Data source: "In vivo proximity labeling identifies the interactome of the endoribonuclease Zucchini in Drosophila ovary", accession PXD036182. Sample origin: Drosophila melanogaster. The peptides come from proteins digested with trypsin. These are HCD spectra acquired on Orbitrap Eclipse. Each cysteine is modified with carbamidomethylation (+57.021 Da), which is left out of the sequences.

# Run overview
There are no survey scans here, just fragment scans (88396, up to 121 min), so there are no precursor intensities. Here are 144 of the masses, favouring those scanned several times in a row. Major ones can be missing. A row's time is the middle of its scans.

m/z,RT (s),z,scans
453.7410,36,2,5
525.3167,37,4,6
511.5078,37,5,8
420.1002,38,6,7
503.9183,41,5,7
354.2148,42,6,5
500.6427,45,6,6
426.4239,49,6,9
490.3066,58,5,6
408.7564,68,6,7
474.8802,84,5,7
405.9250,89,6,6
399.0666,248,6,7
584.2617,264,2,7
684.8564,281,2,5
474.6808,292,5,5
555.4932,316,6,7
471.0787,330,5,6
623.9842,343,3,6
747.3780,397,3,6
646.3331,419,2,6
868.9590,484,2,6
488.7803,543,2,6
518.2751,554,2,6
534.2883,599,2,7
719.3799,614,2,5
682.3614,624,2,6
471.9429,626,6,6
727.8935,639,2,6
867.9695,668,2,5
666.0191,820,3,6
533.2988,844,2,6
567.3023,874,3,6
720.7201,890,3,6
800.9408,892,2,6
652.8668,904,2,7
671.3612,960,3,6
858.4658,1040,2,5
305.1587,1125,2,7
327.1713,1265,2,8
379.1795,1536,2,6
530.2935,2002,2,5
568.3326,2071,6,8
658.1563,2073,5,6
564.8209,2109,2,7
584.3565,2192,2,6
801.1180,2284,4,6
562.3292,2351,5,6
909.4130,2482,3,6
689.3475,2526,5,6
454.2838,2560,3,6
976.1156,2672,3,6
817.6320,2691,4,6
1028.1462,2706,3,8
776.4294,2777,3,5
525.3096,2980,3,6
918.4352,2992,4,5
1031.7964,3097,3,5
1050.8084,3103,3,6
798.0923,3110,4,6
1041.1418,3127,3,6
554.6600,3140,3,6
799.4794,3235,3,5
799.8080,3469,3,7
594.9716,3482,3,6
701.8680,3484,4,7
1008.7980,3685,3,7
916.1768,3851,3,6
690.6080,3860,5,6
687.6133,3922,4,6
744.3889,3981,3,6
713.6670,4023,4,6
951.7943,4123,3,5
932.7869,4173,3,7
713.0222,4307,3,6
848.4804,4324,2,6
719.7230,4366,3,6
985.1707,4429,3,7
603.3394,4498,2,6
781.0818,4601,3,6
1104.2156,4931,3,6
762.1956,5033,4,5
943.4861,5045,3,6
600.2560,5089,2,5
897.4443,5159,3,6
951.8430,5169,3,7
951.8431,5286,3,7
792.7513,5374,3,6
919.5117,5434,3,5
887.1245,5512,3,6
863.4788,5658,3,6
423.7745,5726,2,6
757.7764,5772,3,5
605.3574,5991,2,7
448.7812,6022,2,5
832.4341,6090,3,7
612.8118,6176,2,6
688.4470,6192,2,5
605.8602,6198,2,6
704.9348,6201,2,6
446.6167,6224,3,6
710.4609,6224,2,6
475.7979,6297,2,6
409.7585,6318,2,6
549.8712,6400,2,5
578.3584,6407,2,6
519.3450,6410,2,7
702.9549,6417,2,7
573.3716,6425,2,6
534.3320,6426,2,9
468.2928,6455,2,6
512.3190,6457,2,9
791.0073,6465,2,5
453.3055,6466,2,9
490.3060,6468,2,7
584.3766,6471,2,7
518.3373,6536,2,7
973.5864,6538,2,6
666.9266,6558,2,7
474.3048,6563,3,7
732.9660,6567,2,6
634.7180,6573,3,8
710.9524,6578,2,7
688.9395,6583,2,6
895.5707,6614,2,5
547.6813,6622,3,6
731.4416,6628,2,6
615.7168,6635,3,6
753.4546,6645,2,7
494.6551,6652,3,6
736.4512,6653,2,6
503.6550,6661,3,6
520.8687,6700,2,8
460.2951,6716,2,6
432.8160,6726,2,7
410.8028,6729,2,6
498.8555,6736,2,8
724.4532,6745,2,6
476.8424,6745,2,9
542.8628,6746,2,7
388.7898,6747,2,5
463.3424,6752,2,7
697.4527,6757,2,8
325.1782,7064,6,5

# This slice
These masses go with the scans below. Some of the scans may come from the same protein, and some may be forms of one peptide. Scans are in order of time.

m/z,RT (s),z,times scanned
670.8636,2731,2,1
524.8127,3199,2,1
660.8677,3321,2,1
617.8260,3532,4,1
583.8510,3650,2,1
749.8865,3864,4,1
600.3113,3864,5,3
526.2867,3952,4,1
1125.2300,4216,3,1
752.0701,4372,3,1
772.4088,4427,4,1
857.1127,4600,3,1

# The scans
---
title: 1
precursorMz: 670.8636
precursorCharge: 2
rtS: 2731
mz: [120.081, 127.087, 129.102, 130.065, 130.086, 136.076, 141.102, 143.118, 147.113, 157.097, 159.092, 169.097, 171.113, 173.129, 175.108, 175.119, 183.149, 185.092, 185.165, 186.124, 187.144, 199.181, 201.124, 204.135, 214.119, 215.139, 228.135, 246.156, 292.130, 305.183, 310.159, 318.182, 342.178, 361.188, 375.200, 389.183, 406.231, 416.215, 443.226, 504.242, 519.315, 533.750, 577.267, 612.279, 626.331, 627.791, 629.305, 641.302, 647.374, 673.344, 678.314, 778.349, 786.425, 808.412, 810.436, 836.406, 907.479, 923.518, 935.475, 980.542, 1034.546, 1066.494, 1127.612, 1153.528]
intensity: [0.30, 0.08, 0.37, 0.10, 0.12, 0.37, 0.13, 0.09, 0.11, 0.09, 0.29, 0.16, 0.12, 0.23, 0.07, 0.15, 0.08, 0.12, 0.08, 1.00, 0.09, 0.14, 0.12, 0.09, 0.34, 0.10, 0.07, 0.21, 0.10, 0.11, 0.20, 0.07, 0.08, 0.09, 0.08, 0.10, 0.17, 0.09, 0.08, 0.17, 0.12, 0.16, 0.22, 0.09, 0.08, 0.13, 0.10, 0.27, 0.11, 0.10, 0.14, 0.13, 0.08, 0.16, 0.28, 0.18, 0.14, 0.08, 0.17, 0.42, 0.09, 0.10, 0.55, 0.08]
Assignments:
147.11  y1 +K
204.14  y2 +G
305.18  y3 +T
406.23  y4 +T
519.32  y5 +L
647.37  y6 +Q
810.44  y7 +Y
923.52  y8 +L
980.54  y9 +G
1127.61  y10 +F
214.12  b2 +NV
361.19  b3 +F
129.10  y1-H2O
130.09  y1-NH3
186.12  a2
143.12  internal GL-CO
171.11  internal GL
187.14  internal LT-CO
215.14  internal LT
292.13  internal YQ
318.18  internal FGL
120.08  imm(F)
136.08  imm(Y)
Hits:
  NVFGLYQLTTGK 0.99
Source protein: small monomeric GTPase (Sar1, Q9VD29)

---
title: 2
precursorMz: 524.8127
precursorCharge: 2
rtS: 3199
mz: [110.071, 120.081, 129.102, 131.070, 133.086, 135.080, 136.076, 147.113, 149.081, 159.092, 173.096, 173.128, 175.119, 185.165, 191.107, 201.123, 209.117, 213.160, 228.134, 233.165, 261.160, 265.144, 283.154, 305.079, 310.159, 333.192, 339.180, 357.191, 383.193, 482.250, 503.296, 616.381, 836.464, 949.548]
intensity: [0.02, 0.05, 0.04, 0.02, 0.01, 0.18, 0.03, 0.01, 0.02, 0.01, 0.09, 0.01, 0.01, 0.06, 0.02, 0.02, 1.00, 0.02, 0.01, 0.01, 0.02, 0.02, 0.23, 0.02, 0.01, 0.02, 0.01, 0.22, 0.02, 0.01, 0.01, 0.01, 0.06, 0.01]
Assignments:
147.11  y1 +K
333.19  y2 +W
503.30  y4 +GL
616.38  y5 +L
836.46  y7 +GY
949.55  y8 +L
213.16  b2 +VL
129.10  y1-H2O
185.17  a2
136.08  imm(Y)
159.09  imm(W)
Hits:
  VLGYLGLWK 0.90
Source protein: small monomeric GTPase (Sar1, Q9VD29)

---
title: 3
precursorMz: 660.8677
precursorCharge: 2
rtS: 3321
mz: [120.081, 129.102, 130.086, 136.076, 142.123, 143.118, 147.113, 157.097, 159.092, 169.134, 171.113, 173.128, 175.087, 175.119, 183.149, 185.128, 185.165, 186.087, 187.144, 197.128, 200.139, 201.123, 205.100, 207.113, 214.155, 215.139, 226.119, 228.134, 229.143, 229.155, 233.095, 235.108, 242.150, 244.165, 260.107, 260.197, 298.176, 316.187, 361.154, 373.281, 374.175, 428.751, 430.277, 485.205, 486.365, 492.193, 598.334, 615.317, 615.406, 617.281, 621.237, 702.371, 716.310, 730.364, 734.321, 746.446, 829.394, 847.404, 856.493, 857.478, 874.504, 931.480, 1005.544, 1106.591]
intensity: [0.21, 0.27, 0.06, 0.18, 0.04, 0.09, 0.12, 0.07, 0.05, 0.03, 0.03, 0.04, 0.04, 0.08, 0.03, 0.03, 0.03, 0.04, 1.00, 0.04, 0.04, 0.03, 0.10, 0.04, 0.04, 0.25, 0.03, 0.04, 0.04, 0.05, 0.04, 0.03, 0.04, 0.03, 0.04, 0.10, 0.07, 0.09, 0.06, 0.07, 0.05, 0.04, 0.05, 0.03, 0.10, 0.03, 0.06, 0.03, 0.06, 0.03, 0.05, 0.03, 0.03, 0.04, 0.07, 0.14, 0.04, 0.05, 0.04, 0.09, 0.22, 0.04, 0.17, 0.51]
Assignments:
147.11  y1 +K
260.20  y2 +L
373.28  y3 +L
486.37  y4 +L
615.41  y5 +E
746.45  y6 +M
874.50  y7 +Q
1005.54  y8 +M
1106.59  y9 +T
215.14  b2 +TI
316.19  b3 +T
129.10  y1-H2O
130.09  y1-NH3
856.49  y7-H2O
857.48  y7-NH3
428.75  y7-H2O++
197.13  b2-H2O
298.18  b3-H2O
187.14  a2
205.10  internal TM-CO
233.10  internal TM
260.11  internal MQ
361.15  internal TMQ
374.18  internal MEL
492.19  internal TMQM
Hits:
  TITMQMELLLK 0.99
Source protein: Programmed cell death protein 4 (Pdcd4, Q9VY91)

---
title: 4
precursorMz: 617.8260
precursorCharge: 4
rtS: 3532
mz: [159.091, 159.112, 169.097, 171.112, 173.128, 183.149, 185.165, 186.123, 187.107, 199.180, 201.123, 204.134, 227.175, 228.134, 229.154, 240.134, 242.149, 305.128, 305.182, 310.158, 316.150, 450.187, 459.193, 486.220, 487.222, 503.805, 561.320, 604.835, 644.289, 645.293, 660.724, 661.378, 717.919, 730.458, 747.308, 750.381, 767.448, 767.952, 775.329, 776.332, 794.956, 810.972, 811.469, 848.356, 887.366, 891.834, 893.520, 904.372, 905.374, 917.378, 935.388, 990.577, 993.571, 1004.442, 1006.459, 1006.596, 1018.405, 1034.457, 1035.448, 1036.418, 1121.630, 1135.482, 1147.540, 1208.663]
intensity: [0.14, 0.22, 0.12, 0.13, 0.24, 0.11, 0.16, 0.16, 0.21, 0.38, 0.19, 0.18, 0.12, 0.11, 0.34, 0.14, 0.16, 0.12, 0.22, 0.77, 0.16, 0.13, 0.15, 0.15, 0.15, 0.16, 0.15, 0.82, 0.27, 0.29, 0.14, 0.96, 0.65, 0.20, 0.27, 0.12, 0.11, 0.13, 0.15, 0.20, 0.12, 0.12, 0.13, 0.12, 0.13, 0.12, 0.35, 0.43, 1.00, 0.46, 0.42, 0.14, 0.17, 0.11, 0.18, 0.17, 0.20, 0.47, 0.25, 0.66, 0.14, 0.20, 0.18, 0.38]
Assignments:
204.13  y2 +GK
305.18  y3 +T
730.46  y7
893.52  y8 +Y
1006.60  y9 +L
503.81  y9++
1121.63  y10 +D
561.32  y10++
1208.66  y11 +S
604.84  y11++
661.38  y12++ +I
717.92  y13++ +L
767.45  y14++ +V
810.97  y15++ +S
487.22  b4
747.31  b6 +EM
848.36  b7 +T
935.39  b8 +S
1034.46  b9 +V
1147.54  b10 +L
186.12  y2-H2O
187.11  y2-NH3
201.12  y4-NH3++
917.38  b8-H2O
459.19  b8-H2O++
1006.46  a9
199.18  internal LI-CO
227.18  internal LI
316.15  internal ISD
767.95  y14++ M+1
811.47  y15++ M+1
Hits:
  DSQREMTSVLISDLYGRVITGK 0.99
Source protein: Programmed cell death protein 4 (Pdcd4, Q9VY91)

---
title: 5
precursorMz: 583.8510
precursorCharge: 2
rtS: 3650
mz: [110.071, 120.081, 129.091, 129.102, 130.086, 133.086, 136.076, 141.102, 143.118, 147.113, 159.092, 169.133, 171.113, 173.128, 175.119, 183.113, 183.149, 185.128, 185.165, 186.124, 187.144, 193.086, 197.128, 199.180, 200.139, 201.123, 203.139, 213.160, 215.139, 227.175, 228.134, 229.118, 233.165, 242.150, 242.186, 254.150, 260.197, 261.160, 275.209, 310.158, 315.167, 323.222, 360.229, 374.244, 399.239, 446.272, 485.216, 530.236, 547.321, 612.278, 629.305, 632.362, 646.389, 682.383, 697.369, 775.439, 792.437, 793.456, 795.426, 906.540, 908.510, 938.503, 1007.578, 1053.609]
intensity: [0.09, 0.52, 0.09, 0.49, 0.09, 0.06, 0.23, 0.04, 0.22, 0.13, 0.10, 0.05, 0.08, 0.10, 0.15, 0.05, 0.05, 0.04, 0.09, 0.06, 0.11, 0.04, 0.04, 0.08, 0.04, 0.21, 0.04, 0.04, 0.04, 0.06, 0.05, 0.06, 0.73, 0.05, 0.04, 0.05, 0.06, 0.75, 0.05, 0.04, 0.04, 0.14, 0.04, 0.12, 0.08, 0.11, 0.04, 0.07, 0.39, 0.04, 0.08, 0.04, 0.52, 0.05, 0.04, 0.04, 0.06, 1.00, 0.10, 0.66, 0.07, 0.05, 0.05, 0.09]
Assignments:
175.12  y1 +R
446.27  y4 +SIA
547.32  y5 +T
646.39  y6 +V
793.46  y7 +F
906.54  y8 +I
1053.61  y9 +F
261.16  b2 +LF
374.24  b3 +I
775.44  y7-H2O
233.17  a2
173.13  internal VT-CO
183.11  internal VT-H2O
185.13  internal IA
201.12  internal VT
360.23  internal IFV
120.08  imm(F)
Hits:
  LFIFVTSIAR 0.99
Source protein: E3 ubiquitin-protein ligase Ubr3 (Ubr3, Q9W3M3)

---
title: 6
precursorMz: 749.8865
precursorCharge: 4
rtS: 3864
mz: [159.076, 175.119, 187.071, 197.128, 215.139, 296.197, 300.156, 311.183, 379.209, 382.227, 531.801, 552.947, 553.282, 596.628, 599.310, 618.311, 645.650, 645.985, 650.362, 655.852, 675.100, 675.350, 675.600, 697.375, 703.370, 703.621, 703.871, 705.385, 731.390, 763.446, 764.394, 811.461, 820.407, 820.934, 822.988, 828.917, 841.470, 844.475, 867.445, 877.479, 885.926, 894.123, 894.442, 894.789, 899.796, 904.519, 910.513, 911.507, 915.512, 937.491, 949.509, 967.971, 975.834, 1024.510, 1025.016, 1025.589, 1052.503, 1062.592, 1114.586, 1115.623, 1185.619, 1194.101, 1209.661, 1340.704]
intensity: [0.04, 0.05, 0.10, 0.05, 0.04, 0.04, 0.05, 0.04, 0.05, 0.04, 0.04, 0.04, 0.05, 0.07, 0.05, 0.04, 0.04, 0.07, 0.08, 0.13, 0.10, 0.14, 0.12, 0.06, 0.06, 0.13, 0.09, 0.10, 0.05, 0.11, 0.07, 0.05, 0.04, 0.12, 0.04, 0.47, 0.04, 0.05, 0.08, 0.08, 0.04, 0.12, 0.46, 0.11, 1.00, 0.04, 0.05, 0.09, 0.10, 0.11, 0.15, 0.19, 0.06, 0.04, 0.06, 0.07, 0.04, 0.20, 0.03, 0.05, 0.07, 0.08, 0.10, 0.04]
Assignments:
175.12  y1 +R
379.21  y3 +GF
599.31  y10++
655.85  y11++ +L
705.39  y12++ +V
828.92  y14++ +CS
552.95  y14+++
894.44  y15++ +M
596.63  y15+++
967.97  y16++ +F
645.65  y16+++
1024.51  y17++ +L
1194.10  y20++ +PLE
867.45  y22+++ +GR
899.80  y23+++ +P
675.10  y23++++
937.49  y24+++ +L
703.37  y24++++
975.83  y25+++ +D
187.07  b2 +AD
300.16  b3 +L
949.51  b9
1062.59  b10 +L
531.80  b10++
1209.66  b11 +F
1340.70  b12 +M
820.41  y14-NH3++
885.93  y15-NH3++
159.08  a2
311.18  internal PGR
650.36  internal PGRPLE
553.28  y14+++ M+1
645.99  y16+++ M+1
675.35  y23++++ M+1
675.60  y23++++ M+2
703.62  y24++++ M+1
703.87  y24++++ M+2
1025.02  y17++ M+1
Hits:
  ADLPGRPLELFMCSVLKRQGYGEGFR 0.99
Source protein: small monomeric GTPase (Sar1, Q9VD29)

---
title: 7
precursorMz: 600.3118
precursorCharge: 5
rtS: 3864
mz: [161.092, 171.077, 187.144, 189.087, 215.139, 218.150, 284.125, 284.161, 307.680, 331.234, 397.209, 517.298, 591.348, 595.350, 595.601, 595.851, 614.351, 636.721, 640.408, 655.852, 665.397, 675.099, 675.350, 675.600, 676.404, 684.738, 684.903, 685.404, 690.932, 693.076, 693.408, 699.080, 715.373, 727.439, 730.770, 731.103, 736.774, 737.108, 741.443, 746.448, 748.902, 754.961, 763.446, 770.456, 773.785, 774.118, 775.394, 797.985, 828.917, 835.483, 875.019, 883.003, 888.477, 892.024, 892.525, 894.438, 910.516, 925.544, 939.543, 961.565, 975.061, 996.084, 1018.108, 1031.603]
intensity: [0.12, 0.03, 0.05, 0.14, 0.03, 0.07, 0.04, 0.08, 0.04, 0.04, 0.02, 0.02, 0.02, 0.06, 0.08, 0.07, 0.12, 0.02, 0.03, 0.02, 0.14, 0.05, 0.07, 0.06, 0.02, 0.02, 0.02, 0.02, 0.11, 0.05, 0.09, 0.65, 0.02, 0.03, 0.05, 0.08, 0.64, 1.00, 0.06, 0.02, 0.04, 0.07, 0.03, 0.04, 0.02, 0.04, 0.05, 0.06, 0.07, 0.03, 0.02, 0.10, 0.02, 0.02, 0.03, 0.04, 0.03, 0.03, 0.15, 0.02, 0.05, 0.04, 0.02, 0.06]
Assignments:
655.85  y11++
748.90  y13++ +SV
828.92  y14++ +C
894.44  y15++ +M
397.21  b4
Hits:
  ADLPGRPLELFMCSVLKRQGYGEGFR via the M+1 peak 0.60
  something unlisted 0.40
Source protein: small monomeric GTPase (Sar1, Q9VD29), if the peptide is right

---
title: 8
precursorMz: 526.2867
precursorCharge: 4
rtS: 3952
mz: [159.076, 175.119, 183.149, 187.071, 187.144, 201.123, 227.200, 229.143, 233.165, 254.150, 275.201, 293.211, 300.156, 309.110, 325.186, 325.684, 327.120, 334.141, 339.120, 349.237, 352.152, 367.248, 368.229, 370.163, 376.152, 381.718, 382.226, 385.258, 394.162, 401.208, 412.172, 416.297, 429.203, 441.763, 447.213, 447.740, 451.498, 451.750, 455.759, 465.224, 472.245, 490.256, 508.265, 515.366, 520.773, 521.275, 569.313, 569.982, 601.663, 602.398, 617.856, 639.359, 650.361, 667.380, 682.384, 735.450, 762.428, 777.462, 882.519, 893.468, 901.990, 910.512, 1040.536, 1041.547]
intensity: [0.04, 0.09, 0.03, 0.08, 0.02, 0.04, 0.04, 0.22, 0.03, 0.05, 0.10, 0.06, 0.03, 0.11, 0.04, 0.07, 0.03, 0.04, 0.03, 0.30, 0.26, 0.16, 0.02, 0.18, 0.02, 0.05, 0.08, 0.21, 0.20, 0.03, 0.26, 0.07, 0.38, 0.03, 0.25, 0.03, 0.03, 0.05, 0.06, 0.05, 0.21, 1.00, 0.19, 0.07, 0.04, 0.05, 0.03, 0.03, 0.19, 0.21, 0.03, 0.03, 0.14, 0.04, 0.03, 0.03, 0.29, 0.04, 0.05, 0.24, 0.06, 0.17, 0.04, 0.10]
Compared with scan 6, the neutral mass is about 894.40 Da lighter. The peaks in common include that scan's b2, b3 and y1. Moved by the same mass, divided by the ion's charge: that scan's y14++ to 381.72 (y6++ here), y16++ to 520.77 (y8++ here), y22+++ to 569.31 (y14+++ here), y23+++ to 601.66 (y15+++ here), y23++++ to 451.50 (y15++++ here).
Assignments:
175.12  y1 +R
416.30  y3 +LK
515.37  y4 +V
602.40  y5 +S
762.43  y6 +C
381.72  y6++
893.47  y7 +M
1040.54  y8 +F
520.77  y8++
569.31  y14+++
901.99  y15++ +P
601.66  y15+++
451.50  y15++++
639.36  y16+++ +L
187.07  b2 +AD
300.16  b3 +L
159.08  a2
367.25  internal RPL
650.36  internal PGRPLE
451.75  y15++++ M+1
521.28  y8++ M+1
Hits:
  ADLPGRPLELFMCSVLKR 0.99
Source protein: small monomeric GTPase (Sar1, Q9VD29)

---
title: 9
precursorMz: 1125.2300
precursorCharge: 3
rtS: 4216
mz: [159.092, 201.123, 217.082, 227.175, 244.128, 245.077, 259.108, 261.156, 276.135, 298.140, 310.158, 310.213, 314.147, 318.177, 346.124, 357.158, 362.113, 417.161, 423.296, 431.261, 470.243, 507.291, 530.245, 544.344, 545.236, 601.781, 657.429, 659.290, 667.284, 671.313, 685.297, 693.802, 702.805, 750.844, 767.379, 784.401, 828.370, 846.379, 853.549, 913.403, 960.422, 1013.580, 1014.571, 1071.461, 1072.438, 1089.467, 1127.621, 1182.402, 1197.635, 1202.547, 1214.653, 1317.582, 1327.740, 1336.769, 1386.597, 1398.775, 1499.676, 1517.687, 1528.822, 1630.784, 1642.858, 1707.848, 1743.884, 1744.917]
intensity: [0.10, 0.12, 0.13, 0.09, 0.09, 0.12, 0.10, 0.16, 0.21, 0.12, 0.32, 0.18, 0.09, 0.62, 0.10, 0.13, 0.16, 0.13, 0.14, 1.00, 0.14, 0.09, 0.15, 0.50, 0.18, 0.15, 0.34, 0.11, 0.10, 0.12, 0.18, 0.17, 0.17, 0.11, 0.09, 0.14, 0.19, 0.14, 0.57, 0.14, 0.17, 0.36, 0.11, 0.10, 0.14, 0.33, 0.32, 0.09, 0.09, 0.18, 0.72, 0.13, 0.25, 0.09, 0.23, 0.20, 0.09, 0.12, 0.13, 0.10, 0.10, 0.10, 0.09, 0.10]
Assignments:
261.16  y2 +NK
318.18  y3 +G
431.26  y4 +L
544.34  y5 +I
657.43  y6 +L
853.55  y8 +PV
1013.58  y9 +C
507.29  y9++
1127.62  y10 +N
1214.65  y11 +S
1327.74  y12 +L
1398.78  y13 +A
1642.86  y15 +DE
1743.88  y16 +T
276.14  b2 +FQ
846.38  b5 +ESK(+226.08)
960.42  b6 +N
1089.47  b7 +E
545.24  b7++
1202.55  b8 +L
601.78  b8++
1317.58  b9 +D
659.29  b9++
702.81  b10++ +S
1517.69  b11 +L
1630.78  b12 +L
244.13  y2-NH3
1197.64  y11-NH3
259.11  b2-NH3
828.37  b5-H2O
1071.46  b7-H2O
1072.44  b7-NH3
1386.60  b10-H2O
693.80  b10-H2O++
1499.68  b11-H2O
750.84  b11-NH3++
201.12  internal SL
217.08  internal ES
227.18  internal LL
245.08  internal DE
310.21  internal PVL
346.12  internal TDE
357.16  internal CPV
362.11  internal SNC
417.16  internal TDEA
423.30  internal PVLI
470.24  internal CPVL
685.30  internal ESK(+226.08)N
Hits:
  FQESK(+226.08)NELDSLLTDEALSNCPVLILGNK 0.85
  something unlisted 0.15
Source protein: small monomeric GTPase (Sar1, Q9VD29)

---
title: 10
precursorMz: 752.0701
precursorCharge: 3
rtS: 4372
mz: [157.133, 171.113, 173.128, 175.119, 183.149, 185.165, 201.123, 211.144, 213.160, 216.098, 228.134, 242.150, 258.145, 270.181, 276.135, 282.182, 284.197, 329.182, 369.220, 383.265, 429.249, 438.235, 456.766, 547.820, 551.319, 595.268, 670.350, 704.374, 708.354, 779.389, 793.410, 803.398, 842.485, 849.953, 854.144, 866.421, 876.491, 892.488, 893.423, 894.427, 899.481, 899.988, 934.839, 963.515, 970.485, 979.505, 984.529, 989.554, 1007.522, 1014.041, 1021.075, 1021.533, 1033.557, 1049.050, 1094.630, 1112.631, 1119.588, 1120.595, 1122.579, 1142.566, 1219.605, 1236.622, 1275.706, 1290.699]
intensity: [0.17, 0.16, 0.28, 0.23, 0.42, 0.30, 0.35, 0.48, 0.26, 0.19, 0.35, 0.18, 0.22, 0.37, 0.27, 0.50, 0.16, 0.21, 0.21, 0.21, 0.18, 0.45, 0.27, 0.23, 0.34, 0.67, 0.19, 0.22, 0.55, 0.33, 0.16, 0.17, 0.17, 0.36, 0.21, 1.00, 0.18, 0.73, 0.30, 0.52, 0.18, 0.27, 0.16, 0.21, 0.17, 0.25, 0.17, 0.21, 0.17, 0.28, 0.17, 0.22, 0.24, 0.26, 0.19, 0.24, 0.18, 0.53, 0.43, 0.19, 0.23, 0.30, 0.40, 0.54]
Assignments:
175.12  y1 +R
595.27  y5
708.35  y6 +L
779.39  y7 +A
866.42  y8 +S
979.51  y9 +I
1142.57  y10 +Y
793.41  y14++
849.95  y15++ +L
899.48  y16++ +V
963.52  y17++ +Q
1014.04  y18++ +T
228.13  b3 +AGV
329.18  b4 +T
456.77  b9++
1112.63  b11 +LS
1275.71  b12 +Y
1094.63  b11-H2O
547.82  b11-H2O++
242.15  internal ALG
258.15  internal GVT
899.99  y16++ M+1
Hits:
  AGVTQVLSRLSYISALGMMTR 0.99
Source protein: DNA-directed RNA polymerase III subunit RPC2 (Polr3B, P25167)

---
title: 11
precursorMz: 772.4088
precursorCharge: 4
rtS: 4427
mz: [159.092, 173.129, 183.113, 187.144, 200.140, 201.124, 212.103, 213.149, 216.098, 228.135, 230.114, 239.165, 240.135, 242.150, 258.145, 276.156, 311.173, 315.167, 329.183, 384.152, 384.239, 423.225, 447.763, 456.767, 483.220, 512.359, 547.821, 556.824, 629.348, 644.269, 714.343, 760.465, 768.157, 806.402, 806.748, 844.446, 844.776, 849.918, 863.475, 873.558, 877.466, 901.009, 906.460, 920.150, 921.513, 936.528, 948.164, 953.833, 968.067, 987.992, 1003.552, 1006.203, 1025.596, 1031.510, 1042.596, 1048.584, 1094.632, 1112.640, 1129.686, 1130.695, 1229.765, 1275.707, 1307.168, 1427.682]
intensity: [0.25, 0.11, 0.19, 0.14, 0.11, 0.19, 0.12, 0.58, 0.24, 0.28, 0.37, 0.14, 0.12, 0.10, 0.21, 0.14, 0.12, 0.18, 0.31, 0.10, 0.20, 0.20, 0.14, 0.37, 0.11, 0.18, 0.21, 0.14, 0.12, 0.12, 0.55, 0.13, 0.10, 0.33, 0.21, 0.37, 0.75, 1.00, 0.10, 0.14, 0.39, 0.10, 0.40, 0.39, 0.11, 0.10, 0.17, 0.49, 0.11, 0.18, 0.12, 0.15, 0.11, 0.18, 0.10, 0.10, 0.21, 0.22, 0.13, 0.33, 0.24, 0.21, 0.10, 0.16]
Relative to scan 10, the neutral mass is about 832.42 Da heavier. Shared peaks include that scan's b3, b4, b9++, b11 and b12. Moved by the same mass: that scan's y5 to 1427.68 (y12 here).
Assignments:
276.16  y2 +EK
423.23  y3 +F
1427.68  y12
714.34  y12++
806.40  y14++ +AL
849.92  y15++ +S
906.46  y16++ +I
987.99  y17++ +Y
1031.51  y18++ +S
806.75  y21+++ +SRL
844.45  y22+++ +L
877.47  y23+++ +V
920.15  y24+++ +Q
953.83  y25+++ +T
228.14  b3 +AGV
329.18  b4 +T
456.77  b9++
1112.64  b11 +LS
556.82  b11++
1275.71  b12 +Y
258.15  y2-H2O
311.17  b4-H2O
447.76  b9-H2O++
1094.63  b11-H2O
547.82  b11-H2O++
629.35  b12-H2O++
200.14  a3
768.16  p-NH3++++
173.13  internal VT-CO
183.11  internal VT-H2O
201.12  internal VT
212.10  internal TQ-H2O
216.10  internal SQ
230.11  internal TQ
242.15  internal ALG
844.78  y22+++ M+1
Hits:
  AGVTQVLSRLSYISALGMMTRVNSQFEK 0.99
Source protein: DNA-directed RNA polymerase III subunit RPC2 (Polr3B, P25167)

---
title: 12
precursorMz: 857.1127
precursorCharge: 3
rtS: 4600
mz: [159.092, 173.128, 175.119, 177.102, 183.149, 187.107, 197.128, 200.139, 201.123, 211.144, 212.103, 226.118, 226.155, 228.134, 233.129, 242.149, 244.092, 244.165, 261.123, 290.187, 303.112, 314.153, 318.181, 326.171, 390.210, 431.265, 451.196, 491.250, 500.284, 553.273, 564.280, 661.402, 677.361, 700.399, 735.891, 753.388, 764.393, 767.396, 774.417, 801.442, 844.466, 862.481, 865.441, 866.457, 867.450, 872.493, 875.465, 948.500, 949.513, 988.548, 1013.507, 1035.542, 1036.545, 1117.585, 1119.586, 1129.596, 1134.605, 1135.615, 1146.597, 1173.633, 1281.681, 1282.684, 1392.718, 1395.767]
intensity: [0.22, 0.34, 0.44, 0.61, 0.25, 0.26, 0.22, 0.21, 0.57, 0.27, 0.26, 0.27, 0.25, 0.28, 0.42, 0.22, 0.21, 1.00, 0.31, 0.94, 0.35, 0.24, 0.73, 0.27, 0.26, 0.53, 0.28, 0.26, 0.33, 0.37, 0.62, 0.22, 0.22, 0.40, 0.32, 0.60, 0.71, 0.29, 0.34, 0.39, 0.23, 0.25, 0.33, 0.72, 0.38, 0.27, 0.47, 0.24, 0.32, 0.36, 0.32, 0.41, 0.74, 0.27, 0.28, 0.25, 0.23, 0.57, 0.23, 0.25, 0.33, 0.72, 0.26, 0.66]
Assignments:
244.17  y2 +PK
774.42  y7
875.47  y8 +T
988.55  y9 +L
1117.59  y10 +E
1392.72  y12 +FQ
1119.59  y19++
201.12  b2 +IS
226.16  y2-H2O
314.15  b3-H2O
173.13  a2
Hits:
  ISMPYACKLLFQELTSMNVVPK 0.90
Source protein: DNA-directed RNA polymerase III subunit RPC2 (Polr3B, P25167)
Another precursor seems to contribute: LADQCTGLQGFLIFHSFGGGTGSGFTSLLM(+15.99)ER, 4+, precursor 855.91. Ions: y1 175.12, y3 451.20, y4 564.28, y5 677.36, y6 764.39, y7 865.44

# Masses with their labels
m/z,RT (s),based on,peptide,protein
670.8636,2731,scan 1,NVFGLYQLTTGK,Sar1
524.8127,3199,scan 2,VLGYLGLWK,Sar1
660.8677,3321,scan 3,TITMQMELLLK,Pdcd4
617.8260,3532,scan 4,DSQREMTSVLISDLYGRVITGK,Pdcd4
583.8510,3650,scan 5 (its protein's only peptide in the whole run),LFIFVTSIAR,Ubr3 (rests on one peptide)
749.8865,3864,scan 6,ADLPGRPLELFMCSVLKRQGYGEGFR,Sar1
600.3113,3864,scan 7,ADLPGRPLELFMCSVLKRQGYGEGFR via the M+1 peak (uncertain),"Sar1, if the peptide is right"
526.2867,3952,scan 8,ADLPGRPLELFMCSVLKR,Sar1
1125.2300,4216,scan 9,FQESK(+226.08)NELDSLLTDEALSNCPVLILGNK,Sar1
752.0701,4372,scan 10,AGVTQVLSRLSYISALGMMTR,Polr3B
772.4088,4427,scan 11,AGVTQVLSRLSYISALGMMTRVNSQFEK,Polr3B
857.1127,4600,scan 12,ISMPYACKLLFQELTSMNVVPK,Polr3B

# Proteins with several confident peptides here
- Scans 1, 2, 6, 8 and 9: 5 peptides of small monomeric GTPase (Sar1, Q9VD29). These scans cover residues 10-18, 103-130, 144-155 and 161-186 of its 193 residues. Scan 7 may belong here too.
- Scans 3 and 4: 2 peptides of Programmed cell death protein 4 (Pdcd4, Q9VY91). These scans cover residues 246-267 and 362-372 of its 509 residues.
- Scans 10, 11 and 12: 3 peptides of DNA-directed RNA polymerase III subunit RPC2 (Polr3B, P25167). These scans cover residues 441-468 and 1110-1131 of its 1137 residues.